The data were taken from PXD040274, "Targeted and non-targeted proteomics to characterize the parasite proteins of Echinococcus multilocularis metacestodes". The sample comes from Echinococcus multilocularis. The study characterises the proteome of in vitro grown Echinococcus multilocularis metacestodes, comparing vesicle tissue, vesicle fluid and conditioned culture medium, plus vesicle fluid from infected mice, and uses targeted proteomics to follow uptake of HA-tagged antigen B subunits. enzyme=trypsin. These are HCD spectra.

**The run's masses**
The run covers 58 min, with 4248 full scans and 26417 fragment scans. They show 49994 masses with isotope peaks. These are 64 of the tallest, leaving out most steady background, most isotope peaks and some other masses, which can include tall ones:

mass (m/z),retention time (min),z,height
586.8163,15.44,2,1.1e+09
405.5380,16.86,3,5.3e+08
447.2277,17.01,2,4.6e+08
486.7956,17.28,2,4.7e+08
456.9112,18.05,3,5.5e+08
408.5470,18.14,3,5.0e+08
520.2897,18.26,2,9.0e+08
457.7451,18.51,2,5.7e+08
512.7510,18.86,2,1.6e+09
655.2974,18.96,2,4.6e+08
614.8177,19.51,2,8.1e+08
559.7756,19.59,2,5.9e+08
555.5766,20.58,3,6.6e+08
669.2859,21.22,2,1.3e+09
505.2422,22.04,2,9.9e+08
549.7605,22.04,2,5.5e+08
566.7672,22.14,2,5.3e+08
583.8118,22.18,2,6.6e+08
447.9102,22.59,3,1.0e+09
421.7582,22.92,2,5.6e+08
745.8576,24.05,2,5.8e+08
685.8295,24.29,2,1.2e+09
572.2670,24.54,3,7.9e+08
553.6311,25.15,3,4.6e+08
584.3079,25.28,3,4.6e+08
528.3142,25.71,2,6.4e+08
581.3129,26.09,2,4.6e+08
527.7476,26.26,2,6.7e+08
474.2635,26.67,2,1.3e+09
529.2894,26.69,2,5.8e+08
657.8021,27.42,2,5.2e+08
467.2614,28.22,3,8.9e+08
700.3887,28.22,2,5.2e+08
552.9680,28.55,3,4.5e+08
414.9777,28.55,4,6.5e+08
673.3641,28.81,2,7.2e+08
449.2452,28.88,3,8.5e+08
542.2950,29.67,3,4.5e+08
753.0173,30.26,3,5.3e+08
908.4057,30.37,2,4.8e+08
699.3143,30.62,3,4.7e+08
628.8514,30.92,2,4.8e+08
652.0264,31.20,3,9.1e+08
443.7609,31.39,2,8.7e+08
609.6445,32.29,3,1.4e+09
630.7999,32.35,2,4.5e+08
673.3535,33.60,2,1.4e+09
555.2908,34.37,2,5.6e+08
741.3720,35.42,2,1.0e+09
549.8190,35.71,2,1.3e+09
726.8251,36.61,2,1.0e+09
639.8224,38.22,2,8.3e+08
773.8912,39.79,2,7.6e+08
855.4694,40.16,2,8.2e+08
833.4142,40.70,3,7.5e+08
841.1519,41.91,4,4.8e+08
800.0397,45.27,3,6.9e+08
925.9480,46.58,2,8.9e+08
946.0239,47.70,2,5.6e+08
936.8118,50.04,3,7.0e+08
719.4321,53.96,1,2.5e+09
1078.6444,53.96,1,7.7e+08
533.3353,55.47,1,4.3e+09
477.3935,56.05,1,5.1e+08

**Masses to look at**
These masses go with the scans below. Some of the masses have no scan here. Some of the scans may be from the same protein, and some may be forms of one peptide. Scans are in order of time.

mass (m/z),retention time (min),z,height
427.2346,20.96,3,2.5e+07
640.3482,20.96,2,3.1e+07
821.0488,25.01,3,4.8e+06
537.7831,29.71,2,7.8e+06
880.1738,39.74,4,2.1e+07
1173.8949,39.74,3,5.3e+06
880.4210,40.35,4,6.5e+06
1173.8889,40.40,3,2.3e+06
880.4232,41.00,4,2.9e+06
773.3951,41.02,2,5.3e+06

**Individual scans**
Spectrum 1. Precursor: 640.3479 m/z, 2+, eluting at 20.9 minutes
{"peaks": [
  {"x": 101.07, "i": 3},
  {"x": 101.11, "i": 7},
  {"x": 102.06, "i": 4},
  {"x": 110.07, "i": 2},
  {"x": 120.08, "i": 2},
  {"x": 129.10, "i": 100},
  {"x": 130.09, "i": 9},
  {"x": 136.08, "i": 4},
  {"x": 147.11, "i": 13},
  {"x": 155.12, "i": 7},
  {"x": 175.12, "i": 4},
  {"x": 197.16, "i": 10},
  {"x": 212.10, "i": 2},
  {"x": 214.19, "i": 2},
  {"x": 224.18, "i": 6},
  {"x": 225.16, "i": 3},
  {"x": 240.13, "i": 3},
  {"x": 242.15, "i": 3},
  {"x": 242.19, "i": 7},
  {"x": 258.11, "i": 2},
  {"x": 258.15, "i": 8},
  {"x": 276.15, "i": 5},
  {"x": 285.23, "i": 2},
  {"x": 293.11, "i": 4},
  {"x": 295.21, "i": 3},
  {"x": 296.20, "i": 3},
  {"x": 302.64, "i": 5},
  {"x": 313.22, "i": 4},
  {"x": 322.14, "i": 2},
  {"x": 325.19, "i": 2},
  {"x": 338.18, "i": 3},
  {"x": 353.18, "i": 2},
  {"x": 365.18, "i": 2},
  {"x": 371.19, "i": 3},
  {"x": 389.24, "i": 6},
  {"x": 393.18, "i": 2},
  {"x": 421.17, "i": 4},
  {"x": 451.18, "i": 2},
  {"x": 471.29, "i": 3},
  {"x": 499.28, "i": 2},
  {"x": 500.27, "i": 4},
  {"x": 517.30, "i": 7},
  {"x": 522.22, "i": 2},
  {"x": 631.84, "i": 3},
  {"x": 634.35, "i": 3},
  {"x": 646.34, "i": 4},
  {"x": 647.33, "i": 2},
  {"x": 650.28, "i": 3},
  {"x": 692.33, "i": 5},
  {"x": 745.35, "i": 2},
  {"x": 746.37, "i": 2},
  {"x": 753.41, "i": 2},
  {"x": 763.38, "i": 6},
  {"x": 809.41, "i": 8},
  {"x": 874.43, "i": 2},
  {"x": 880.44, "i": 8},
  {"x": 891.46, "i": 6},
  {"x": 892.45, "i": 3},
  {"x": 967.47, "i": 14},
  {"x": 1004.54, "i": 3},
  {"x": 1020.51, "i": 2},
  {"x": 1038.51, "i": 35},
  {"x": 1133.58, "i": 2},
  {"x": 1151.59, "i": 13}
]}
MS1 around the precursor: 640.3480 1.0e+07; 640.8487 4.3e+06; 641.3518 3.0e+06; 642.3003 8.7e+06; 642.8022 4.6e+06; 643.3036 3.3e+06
Sequence: KLASAYEQLEK
Match confidence: 0.99
From: Mitochondrial import receptor subunit tom70 (EmuJ_001104500, A0A068YET1)
Ions assigned:
147.11 → y1
276.15 → y2
389.24 → y3
517.30 → y4
646.34 → y5
809.41 → y6
880.44 → y7
967.47 → y8
1038.51 → y9
1151.59 → y10
242.19 → b2
313.22 → b3
471.29 → b5
634.35 → b6
891.46 → b8
1004.54 → b9
1133.58 → b10
129.10 → y1-H2O
130.09 → y1-NH3
258.15 → y2-H2O
499.28 → y4-H2O
500.27 → y4-NH3
1020.51 → y9-H2O
224.18 → b2-H2O
225.16 → b2-NH3
295.21 → b3-H2O
296.20 → b3-NH3
746.37 → b7-NH3
874.43 → b8-NH3
101.11 → a1
214.19 → a2
285.23 → a3
631.84 → precursor-NH3(2+)
242.15 → int. QL
293.11 → int. YE
322.14 → int. SAY
353.18 → int. EQL-H2O
371.19 → int. EQL
393.18 → int. ASAY
421.17 → int. YEQ
451.18 → int. SAYE
101.07 → imm. Q
102.06 → imm. E
136.08 → imm. Y

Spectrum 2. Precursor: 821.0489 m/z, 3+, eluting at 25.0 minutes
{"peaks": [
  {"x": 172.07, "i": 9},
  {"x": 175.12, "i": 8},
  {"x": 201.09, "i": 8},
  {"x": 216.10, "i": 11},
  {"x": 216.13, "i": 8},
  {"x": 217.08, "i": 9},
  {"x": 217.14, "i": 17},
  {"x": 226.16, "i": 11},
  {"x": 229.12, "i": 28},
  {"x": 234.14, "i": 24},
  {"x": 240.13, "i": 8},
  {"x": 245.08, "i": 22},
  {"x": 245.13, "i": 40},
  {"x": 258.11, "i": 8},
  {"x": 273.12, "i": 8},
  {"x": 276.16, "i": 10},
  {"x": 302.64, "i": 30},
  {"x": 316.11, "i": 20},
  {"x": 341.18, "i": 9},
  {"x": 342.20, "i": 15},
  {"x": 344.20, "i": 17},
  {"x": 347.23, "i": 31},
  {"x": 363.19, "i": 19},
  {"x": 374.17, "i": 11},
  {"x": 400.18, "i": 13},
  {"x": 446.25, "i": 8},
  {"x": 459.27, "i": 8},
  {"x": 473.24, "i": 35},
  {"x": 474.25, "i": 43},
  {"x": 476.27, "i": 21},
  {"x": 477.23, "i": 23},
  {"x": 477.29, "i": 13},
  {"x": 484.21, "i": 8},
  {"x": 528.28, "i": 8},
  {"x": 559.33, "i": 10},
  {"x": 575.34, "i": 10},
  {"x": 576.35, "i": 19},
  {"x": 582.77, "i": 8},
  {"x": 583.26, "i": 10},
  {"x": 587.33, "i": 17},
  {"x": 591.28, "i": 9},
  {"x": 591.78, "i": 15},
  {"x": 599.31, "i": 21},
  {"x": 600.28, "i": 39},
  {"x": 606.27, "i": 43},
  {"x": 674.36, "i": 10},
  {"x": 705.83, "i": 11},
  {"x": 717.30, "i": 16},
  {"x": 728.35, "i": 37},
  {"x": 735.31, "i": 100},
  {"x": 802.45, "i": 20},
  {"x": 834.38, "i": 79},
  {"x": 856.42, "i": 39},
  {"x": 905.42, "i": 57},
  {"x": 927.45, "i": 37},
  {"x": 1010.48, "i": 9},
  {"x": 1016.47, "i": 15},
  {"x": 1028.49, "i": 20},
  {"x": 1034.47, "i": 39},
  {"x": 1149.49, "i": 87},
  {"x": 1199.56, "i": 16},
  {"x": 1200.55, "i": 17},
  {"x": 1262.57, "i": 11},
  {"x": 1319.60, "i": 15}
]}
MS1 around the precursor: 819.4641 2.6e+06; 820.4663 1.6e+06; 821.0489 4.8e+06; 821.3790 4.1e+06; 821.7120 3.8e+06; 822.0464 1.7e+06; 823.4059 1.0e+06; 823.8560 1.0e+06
Sequence: KPSTNAEQATNGLDEAVEENSEK
Match confidence: 0.99
From: Mitochondrial import receptor subunit tom70 (EmuJ_001104500, A0A068YET1)
Ions assigned:
276.16 → y2
363.19 → y3
477.23 → y4
606.27 → y5
735.31 → y6
834.38 → y7
905.42 → y8
1034.47 → y9
1149.49 → y10
1262.57 → y11
1319.60 → y12
226.16 → b2
528.28 → b5
599.31 → b6
728.35 → b7
856.42 → b8
927.45 → b9
1028.49 → b10
1199.56 → b12
600.28 → b12(2+)
717.30 → y6-H2O
1016.47 → y9-H2O
1010.48 → b10-H2O
591.28 → b12-H2O(2+)
591.78 → b12-NH3(2+)
705.83 → b14-NH3(2+)
172.07 → int. NG
201.09 → int. AE
216.10 → int. TN
217.08 → int. SE
229.12 → int. LD
245.08 → int. DE
258.11 → int. EQ
273.12 → int. TNG
316.11 → int. DEA
400.18 → int. PSTN

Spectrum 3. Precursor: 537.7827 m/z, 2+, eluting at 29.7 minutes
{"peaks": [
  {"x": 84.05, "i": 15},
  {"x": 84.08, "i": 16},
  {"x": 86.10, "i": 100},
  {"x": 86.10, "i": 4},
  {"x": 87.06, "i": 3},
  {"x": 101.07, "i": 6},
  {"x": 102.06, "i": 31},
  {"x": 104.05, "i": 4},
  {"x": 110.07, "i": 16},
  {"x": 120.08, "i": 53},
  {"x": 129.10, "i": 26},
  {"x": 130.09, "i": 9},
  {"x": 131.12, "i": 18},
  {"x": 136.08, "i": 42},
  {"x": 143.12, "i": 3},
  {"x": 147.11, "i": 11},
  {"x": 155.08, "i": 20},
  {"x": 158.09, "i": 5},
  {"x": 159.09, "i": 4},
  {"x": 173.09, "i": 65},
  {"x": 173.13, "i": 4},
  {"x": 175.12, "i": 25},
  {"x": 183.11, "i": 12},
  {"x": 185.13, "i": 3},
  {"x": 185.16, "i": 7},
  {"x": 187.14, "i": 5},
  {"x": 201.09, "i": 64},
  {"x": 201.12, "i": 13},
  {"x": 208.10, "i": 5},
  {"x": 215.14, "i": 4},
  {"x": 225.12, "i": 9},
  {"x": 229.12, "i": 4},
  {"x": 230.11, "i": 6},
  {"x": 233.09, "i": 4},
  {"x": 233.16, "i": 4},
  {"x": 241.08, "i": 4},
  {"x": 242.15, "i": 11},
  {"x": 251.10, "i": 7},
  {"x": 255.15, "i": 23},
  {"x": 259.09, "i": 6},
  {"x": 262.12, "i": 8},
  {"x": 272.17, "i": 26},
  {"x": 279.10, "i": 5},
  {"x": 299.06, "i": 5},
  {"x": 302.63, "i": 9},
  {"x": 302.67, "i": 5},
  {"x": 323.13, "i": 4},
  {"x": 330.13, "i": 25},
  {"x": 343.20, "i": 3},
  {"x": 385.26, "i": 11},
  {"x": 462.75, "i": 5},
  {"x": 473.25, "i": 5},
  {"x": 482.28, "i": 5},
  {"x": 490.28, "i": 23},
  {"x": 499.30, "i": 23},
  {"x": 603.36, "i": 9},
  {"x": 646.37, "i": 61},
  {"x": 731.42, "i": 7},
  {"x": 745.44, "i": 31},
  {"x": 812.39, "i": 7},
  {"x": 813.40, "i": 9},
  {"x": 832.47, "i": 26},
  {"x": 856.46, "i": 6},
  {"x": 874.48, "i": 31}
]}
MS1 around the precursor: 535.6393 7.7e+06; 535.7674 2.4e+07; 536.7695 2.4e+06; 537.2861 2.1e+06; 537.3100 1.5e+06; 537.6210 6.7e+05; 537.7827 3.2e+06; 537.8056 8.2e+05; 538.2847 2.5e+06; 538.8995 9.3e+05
Sequence: AEEVFNLPR
Match confidence: 0.99
From: Mitochondrial import receptor subunit tom70 (EmuJ_001104500, A0A068YET1)
Ions assigned:
175.12 → y1
272.17 → y2
385.26 → y3
499.30 → y4
646.37 → y5
745.44 → y6
874.48 → y7
201.09 → b2
330.13 → b3
158.09 → y1-NH3
255.15 → y2-NH3
482.28 → y4-NH3
173.09 → a2
229.12 → int. EV
241.08 → int. EE-H2O
259.09 → int. EE
262.12 → int. FN
84.05 → imm. E-H2O
86.10 → imm. L/I
87.06 → imm. N
102.06 → imm. E
120.08 → imm. F

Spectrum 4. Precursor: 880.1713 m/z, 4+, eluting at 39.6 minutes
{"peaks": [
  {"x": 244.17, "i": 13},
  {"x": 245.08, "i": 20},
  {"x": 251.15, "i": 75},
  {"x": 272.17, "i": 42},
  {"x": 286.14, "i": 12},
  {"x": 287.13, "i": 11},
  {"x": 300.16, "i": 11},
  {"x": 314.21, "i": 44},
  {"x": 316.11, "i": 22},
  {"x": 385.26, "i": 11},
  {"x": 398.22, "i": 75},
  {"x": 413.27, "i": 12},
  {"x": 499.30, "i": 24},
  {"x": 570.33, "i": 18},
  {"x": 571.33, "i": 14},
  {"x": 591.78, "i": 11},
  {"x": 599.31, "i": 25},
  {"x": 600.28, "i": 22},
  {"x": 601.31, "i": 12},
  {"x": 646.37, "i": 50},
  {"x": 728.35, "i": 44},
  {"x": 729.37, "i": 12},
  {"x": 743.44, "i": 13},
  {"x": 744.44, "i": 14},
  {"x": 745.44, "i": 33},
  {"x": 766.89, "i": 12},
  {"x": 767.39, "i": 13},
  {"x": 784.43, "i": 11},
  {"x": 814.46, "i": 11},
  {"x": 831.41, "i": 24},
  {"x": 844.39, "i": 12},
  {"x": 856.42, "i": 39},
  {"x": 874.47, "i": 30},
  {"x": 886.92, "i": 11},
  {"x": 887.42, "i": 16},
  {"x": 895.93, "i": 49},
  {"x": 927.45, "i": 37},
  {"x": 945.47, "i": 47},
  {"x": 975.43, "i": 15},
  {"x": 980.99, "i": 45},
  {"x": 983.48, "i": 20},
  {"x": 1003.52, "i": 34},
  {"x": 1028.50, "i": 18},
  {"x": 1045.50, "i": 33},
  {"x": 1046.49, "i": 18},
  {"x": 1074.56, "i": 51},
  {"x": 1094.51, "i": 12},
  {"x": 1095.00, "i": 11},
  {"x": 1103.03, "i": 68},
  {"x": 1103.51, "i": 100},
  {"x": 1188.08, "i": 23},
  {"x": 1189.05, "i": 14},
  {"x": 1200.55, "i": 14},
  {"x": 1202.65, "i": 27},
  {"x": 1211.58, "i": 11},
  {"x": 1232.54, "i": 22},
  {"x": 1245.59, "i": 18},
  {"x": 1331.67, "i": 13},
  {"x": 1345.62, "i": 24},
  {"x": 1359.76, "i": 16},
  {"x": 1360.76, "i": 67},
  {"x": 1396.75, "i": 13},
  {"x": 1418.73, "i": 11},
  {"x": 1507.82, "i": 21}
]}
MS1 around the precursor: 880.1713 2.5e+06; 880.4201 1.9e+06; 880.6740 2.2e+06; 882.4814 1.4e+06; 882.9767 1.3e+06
Relative to scan 2, this peptide measures about 1056.53 Da heavier. Recurring here: scan 2's b6, b7, b8, b9 and b10.
Sequence: KPSTNAEQATN[Deamidated]GLDEAVEENSEKAEEVFNLPR
Match confidence: 0.95
From: Mitochondrial import receptor subunit tom70 (EmuJ_001104500, A0A068YET1)
Ions assigned:
272.17 → y2
385.26 → y3
499.30 → y4
646.37 → y5
745.44 → y6
874.47 → y7
1003.52 → y8
1074.56 → y9
1202.65 → y10
1418.73 → y12
766.89 → y13(2+)
831.41 → y14(2+)
895.93 → y15(2+)
945.47 → y16(2+)
980.99 → y17(2+)
1045.50 → y18(2+)
1103.03 → y19(2+)
1188.08 → y21(2+)
1245.59 → y22(2+)
599.31 → b6
300.16 → b6(2+)
728.35 → b7
856.42 → b8
927.45 → b9
1028.50 → b10
1200.55 → b12
886.92 → y15-H2O(2+)
887.42 → y15-NH3(2+)
1094.51 → y19-NH3(2+)
591.78 → b12-H2O(2+)
245.08 → int. DE
286.14 → int. PST
287.13 → int. TNA
316.11 → int. DEA
767.39 → y13(2+) 13C

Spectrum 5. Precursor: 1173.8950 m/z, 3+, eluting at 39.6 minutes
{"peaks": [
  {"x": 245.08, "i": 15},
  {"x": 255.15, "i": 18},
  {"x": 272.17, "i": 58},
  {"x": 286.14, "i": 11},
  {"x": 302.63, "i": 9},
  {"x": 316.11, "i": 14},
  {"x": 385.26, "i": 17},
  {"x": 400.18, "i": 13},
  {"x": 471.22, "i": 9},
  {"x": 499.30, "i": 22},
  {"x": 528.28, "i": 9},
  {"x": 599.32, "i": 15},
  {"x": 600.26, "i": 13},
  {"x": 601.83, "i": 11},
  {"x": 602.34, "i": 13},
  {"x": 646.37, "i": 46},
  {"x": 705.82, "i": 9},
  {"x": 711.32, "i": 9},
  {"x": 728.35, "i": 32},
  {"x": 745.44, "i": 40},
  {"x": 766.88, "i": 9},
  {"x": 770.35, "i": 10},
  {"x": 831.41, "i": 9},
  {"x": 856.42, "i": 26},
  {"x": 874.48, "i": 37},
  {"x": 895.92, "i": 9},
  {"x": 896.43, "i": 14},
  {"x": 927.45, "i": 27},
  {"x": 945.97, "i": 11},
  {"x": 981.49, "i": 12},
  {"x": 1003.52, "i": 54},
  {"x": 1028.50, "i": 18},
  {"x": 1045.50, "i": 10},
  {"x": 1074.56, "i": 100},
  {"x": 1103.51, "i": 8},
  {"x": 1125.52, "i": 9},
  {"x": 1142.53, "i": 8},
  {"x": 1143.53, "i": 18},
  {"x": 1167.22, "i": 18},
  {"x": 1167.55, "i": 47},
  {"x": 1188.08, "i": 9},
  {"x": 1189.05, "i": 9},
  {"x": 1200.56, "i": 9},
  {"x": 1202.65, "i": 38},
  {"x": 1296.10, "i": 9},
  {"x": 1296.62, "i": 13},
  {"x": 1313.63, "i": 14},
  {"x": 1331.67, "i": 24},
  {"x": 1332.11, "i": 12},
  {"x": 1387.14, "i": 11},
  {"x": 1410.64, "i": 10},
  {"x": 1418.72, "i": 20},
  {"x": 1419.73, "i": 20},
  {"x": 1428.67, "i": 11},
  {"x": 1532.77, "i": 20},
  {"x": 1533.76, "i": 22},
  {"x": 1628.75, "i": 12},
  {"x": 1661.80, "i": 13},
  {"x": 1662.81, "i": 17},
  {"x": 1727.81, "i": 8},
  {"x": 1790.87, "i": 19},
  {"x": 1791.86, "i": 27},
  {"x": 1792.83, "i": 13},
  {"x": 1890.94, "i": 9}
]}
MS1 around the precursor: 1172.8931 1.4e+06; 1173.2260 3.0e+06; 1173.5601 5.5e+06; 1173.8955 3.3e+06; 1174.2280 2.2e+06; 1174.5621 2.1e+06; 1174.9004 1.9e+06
Sequence: KPSTNAEQATN[Deamidated]GLDEAVEENSEKAEEVFNLPR at M+2
Match confidence: 0.90
From: Mitochondrial import receptor subunit tom70 (EmuJ_001104500, A0A068YET1)
Ions assigned:
272.17 → y2
385.26 → y3
499.30 → y4
646.37 → y5
745.44 → y6
874.48 → y7
1003.52 → y8
1074.56 → y9
1202.65 → y10
601.83 → y10(2+)
1418.72 → y12
1532.77 → y13
766.88 → y13(2+)
1661.80 → y14
831.41 → y14(2+)
1790.87 → y15
895.92 → y15(2+)
1045.50 → y18(2+)
1188.08 → y21(2+)
1296.10 → y23(2+)
528.28 → b5
599.32 → b6
728.35 → b7
856.42 → b8
927.45 → b9
1028.50 → b10
1143.53 → b11
1200.56 → b12
1313.63 → b13
1428.67 → b14
1628.75 → b16
1727.81 → b17
1387.14 → b26(2+)
255.15 → y2-NH3
711.32 → b7-NH3
1125.52 → b11-H2O
1296.62 → b13-NH3
1410.64 → b14-H2O
705.82 → b14-H2O(2+)
770.35 → b15-H2O(2+)
1167.22 → precursor-H2O(3+)
1167.55 → precursor-NH3(3+)
245.08 → int. DE
286.14 → int. PST
316.11 → int. DEA
400.18 → int. PSTN
471.22 → int. PSTNA
600.26 → int. PSTNAE
602.34 → y10(2+) 13C
896.43 → y15(2+) 13C
1419.73 → y12 13C
1533.76 → y13 13C
1662.81 → y14 13C
1791.86 → y15 13C

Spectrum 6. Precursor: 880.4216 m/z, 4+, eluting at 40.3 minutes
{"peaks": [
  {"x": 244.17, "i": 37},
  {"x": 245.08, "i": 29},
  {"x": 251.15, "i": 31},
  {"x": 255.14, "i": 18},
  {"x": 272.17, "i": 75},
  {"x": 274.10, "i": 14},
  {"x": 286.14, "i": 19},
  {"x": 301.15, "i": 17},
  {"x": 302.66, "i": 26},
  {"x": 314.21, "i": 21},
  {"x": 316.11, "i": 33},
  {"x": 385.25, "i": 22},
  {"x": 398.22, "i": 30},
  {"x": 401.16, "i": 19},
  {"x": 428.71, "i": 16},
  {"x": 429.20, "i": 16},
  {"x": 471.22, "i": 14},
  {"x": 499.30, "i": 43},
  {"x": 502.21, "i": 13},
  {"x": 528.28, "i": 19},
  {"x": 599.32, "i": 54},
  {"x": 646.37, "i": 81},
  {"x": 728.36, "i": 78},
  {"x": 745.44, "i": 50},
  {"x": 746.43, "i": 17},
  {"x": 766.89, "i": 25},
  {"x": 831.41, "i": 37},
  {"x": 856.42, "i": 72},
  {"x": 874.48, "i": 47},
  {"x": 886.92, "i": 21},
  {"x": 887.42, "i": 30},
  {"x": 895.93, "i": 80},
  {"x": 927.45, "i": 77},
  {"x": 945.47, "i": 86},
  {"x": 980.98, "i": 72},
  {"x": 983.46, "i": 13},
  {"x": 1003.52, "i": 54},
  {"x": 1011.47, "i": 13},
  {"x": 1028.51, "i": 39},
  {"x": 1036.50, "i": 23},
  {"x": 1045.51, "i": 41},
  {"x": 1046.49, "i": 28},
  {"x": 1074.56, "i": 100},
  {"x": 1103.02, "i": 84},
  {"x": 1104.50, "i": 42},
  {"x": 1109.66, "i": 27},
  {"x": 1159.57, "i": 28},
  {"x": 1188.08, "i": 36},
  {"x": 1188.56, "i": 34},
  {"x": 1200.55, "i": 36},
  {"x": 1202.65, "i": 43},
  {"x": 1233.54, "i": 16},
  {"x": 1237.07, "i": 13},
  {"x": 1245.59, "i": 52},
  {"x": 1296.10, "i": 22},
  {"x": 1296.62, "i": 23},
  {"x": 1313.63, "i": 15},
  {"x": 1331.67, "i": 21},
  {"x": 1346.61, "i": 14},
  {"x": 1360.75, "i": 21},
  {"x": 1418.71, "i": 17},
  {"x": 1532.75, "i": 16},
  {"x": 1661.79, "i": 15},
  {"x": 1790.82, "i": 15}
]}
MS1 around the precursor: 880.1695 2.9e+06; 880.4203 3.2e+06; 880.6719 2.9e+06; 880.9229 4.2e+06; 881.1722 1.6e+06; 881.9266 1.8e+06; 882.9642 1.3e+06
Sequence: KPSTNAEQATN[Deamidated]GLDEAVEENSEKAEEVFNLPR at M+1
Match confidence: 0.90
From: Mitochondrial import receptor subunit tom70 (EmuJ_001104500, A0A068YET1)
Ions assigned:
272.17 → y2
385.25 → y3
499.30 → y4
646.37 → y5
745.44 → y6
874.48 → y7
1003.52 → y8
1074.56 → y9
1202.65 → y10
1418.71 → y12
1532.75 → y13
766.89 → y13(2+)
1661.79 → y14
831.41 → y14(2+)
895.93 → y15(2+)
945.47 → y16(2+)
980.98 → y17(2+)
1045.51 → y18(2+)
1103.02 → y19(2+)
1159.57 → y20(2+)
1188.08 → y21(2+)
1245.59 → y22(2+)
1296.10 → y23(2+)
528.28 → b5
599.32 → b6
728.36 → b7
856.42 → b8
428.71 → b8(2+)
927.45 → b9
1028.51 → b10
1200.55 → b12
1313.63 → b13
255.14 → y2-NH3
886.92 → y15-H2O(2+)
887.42 → y15-NH3(2+)
1036.50 → y18-H2O(2+)
1237.07 → y22-NH3(2+)
1011.47 → b10-NH3
1296.62 → b13-NH3
245.08 → int. DE
274.10 → int. TN[Deamidated]G
286.14 → int. PST
301.15 → int. QAT
316.11 → int. DEA
429.20 → int. LDEA
471.22 → int. PSTNA

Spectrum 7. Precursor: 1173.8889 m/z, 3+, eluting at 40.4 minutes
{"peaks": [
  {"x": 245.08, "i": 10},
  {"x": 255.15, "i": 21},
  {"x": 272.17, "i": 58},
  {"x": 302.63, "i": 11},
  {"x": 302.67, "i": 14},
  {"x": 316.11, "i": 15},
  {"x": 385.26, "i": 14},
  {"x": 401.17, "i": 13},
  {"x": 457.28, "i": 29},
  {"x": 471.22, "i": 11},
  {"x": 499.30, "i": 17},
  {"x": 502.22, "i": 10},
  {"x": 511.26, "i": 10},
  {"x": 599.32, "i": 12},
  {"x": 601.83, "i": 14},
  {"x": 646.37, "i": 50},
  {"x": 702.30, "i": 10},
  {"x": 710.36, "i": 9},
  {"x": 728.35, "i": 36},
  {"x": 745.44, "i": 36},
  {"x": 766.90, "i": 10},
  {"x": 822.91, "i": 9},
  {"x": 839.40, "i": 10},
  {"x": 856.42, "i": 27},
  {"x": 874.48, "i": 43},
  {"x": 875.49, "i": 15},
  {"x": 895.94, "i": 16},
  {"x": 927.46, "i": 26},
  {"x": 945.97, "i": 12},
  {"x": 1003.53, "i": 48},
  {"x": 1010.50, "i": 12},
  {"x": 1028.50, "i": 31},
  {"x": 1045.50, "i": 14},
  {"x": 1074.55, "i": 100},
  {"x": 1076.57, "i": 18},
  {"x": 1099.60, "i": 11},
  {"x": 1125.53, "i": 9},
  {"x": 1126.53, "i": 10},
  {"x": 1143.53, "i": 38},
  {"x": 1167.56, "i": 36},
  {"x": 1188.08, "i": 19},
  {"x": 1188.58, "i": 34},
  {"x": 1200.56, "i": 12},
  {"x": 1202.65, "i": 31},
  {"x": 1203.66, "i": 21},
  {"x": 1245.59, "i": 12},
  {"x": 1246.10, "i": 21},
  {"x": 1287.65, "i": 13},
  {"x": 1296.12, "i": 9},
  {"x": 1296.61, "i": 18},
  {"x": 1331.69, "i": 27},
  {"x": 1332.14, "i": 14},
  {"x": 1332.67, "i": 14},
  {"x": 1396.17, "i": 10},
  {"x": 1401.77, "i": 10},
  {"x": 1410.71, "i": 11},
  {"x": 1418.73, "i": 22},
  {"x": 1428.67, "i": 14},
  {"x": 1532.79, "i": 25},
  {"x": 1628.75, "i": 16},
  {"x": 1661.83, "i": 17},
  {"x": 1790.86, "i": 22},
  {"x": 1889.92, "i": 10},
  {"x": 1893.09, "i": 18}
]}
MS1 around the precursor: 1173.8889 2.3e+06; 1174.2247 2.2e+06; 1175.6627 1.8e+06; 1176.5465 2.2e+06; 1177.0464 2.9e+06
Sequence: KPSTNAEQATN[Deamidated]GLDEAVEENSEKAEEVFNLPR at M+2
Match confidence: 0.90
From: Mitochondrial import receptor subunit tom70 (EmuJ_001104500, A0A068YET1)
Ions assigned:
272.17 → y2
385.26 → y3
499.30 → y4
646.37 → y5
745.44 → y6
874.48 → y7
1003.53 → y8
1074.55 → y9
1202.65 → y10
601.83 → y10(2+)
1331.69 → y11
1418.73 → y12
1532.79 → y13
766.90 → y13(2+)
1661.83 → y14
1790.86 → y15
895.94 → y15(2+)
1889.92 → y16
1045.50 → y18(2+)
1188.08 → y21(2+)
1245.59 → y22(2+)
1296.12 → y23(2+)
599.32 → b6
728.35 → b7
856.42 → b8
927.46 → b9
1028.50 → b10
1143.53 → b11
1200.56 → b12
1428.67 → b14
1628.75 → b16
255.15 → y2-NH3
822.91 → y14-NH3(2+)
511.26 → b5-NH3
710.36 → b7-H2O
839.40 → b8-NH3
1010.50 → b10-H2O
1125.53 → b11-H2O
1126.53 → b11-NH3
1296.61 → b13-NH3
1167.56 → precursor-NH3(3+)
316.11 → int. DEA
401.17 → int. N[Deamidated]GLD
471.22 → int. PSTNA
1188.58 → y21(2+) 13C
1246.10 → y22(2+) 13C

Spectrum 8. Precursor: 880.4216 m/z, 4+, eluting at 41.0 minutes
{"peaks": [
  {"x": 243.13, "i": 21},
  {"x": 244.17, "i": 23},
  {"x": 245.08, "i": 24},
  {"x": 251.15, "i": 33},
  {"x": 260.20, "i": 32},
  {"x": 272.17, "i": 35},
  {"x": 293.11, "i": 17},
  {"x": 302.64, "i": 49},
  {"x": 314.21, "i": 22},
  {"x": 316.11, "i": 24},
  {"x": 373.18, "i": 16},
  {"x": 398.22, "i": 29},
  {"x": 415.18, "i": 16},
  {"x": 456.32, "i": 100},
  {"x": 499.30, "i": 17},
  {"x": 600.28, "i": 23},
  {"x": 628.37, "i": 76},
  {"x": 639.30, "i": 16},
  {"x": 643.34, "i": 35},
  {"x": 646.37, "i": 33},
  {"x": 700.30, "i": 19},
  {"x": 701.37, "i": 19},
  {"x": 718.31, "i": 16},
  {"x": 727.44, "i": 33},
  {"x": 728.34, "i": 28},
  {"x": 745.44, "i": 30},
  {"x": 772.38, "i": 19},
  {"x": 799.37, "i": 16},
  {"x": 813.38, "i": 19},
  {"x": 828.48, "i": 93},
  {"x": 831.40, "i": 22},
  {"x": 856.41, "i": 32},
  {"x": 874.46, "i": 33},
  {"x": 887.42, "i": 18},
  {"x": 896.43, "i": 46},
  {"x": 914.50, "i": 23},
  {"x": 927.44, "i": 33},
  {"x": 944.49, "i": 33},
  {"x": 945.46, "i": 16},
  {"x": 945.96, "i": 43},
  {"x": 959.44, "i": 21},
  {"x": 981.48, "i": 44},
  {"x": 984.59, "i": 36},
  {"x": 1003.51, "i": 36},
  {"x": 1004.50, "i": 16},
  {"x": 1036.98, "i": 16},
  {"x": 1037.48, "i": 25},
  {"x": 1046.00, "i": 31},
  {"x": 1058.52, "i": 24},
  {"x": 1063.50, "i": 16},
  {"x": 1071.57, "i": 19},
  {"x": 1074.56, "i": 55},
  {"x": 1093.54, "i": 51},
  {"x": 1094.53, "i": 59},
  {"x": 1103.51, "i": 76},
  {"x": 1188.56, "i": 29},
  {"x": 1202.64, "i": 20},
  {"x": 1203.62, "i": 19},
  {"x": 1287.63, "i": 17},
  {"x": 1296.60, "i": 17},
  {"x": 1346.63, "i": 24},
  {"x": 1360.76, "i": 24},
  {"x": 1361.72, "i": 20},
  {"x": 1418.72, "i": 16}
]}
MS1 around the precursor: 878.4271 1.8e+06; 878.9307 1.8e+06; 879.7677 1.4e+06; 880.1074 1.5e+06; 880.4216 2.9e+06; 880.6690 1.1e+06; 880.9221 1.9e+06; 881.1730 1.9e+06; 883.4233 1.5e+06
Sequence: KPSTNAEQATNGLDEAVEEN[Deamidated]SEKAEEVFNLPR at M+1
Match confidence: 0.90
From: Mitochondrial import receptor subunit tom70 (EmuJ_001104500, A0A068YET1)
Ions assigned:
272.17 → y2
499.30 → y4
646.37 → y5
745.44 → y6
874.46 → y7
1003.51 → y8
1074.56 → y9
1202.64 → y10
1418.72 → y12
896.43 → y15(2+)
945.96 → y16(2+)
981.48 → y17(2+)
1046.00 → y18(2+)
1103.51 → y19(2+)
1188.56 → y21(2+)
856.41 → b8
927.44 → b9
600.28 → b12(2+)
887.42 → y15-H2O(2+)
1036.98 → y18-H2O(2+)
1037.48 → y18-NH3(2+)
316.11 → int. DEA
415.18 → int. GLDE

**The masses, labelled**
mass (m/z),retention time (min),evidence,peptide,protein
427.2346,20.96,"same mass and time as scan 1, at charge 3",KLASAYEQLEK,Mitochondrial import receptor subunit tom70 (A0A068YET1)
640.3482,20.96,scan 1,KLASAYEQLEK,Mitochondrial import receptor subunit tom70 (A0A068YET1)
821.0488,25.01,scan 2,KPSTNAEQATNGLDEAVEENSEK,Mitochondrial import receptor subunit tom70 (A0A068YET1)
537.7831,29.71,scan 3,AEEVFNLPR,Mitochondrial import receptor subunit tom70 (A0A068YET1)
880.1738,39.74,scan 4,KPSTNAEQATN[Deamidated]GLDEAVEENSEKAEEVFNLPR,Mitochondrial import receptor subunit tom70 (A0A068YET1)
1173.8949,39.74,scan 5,KPSTNAEQATN[Deamidated]GLDEAVEENSEKAEEVFNLPR at M+2,Mitochondrial import receptor subunit tom70 (A0A068YET1)
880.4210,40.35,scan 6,KPSTNAEQATN[Deamidated]GLDEAVEENSEKAEEVFNLPR at M+1,Mitochondrial import receptor subunit tom70 (A0A068YET1)
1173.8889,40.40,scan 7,KPSTNAEQATN[Deamidated]GLDEAVEENSEKAEEVFNLPR at M+2,Mitochondrial import receptor subunit tom70 (A0A068YET1)
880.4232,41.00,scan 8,KPSTNAEQATNGLDEAVEEN[Deamidated]SEKAEEVFNLPR at M+1,Mitochondrial import receptor subunit tom70 (A0A068YET1)
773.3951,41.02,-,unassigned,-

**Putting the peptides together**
- Scans 1, 2, 3, 4, 5, 6, 7 and 8: 4 peptides of Mitochondrial import receptor subunit tom70 (EmuJ_001104500, A0A068YET1). These scans cover residues 223-265 of its 618 residues.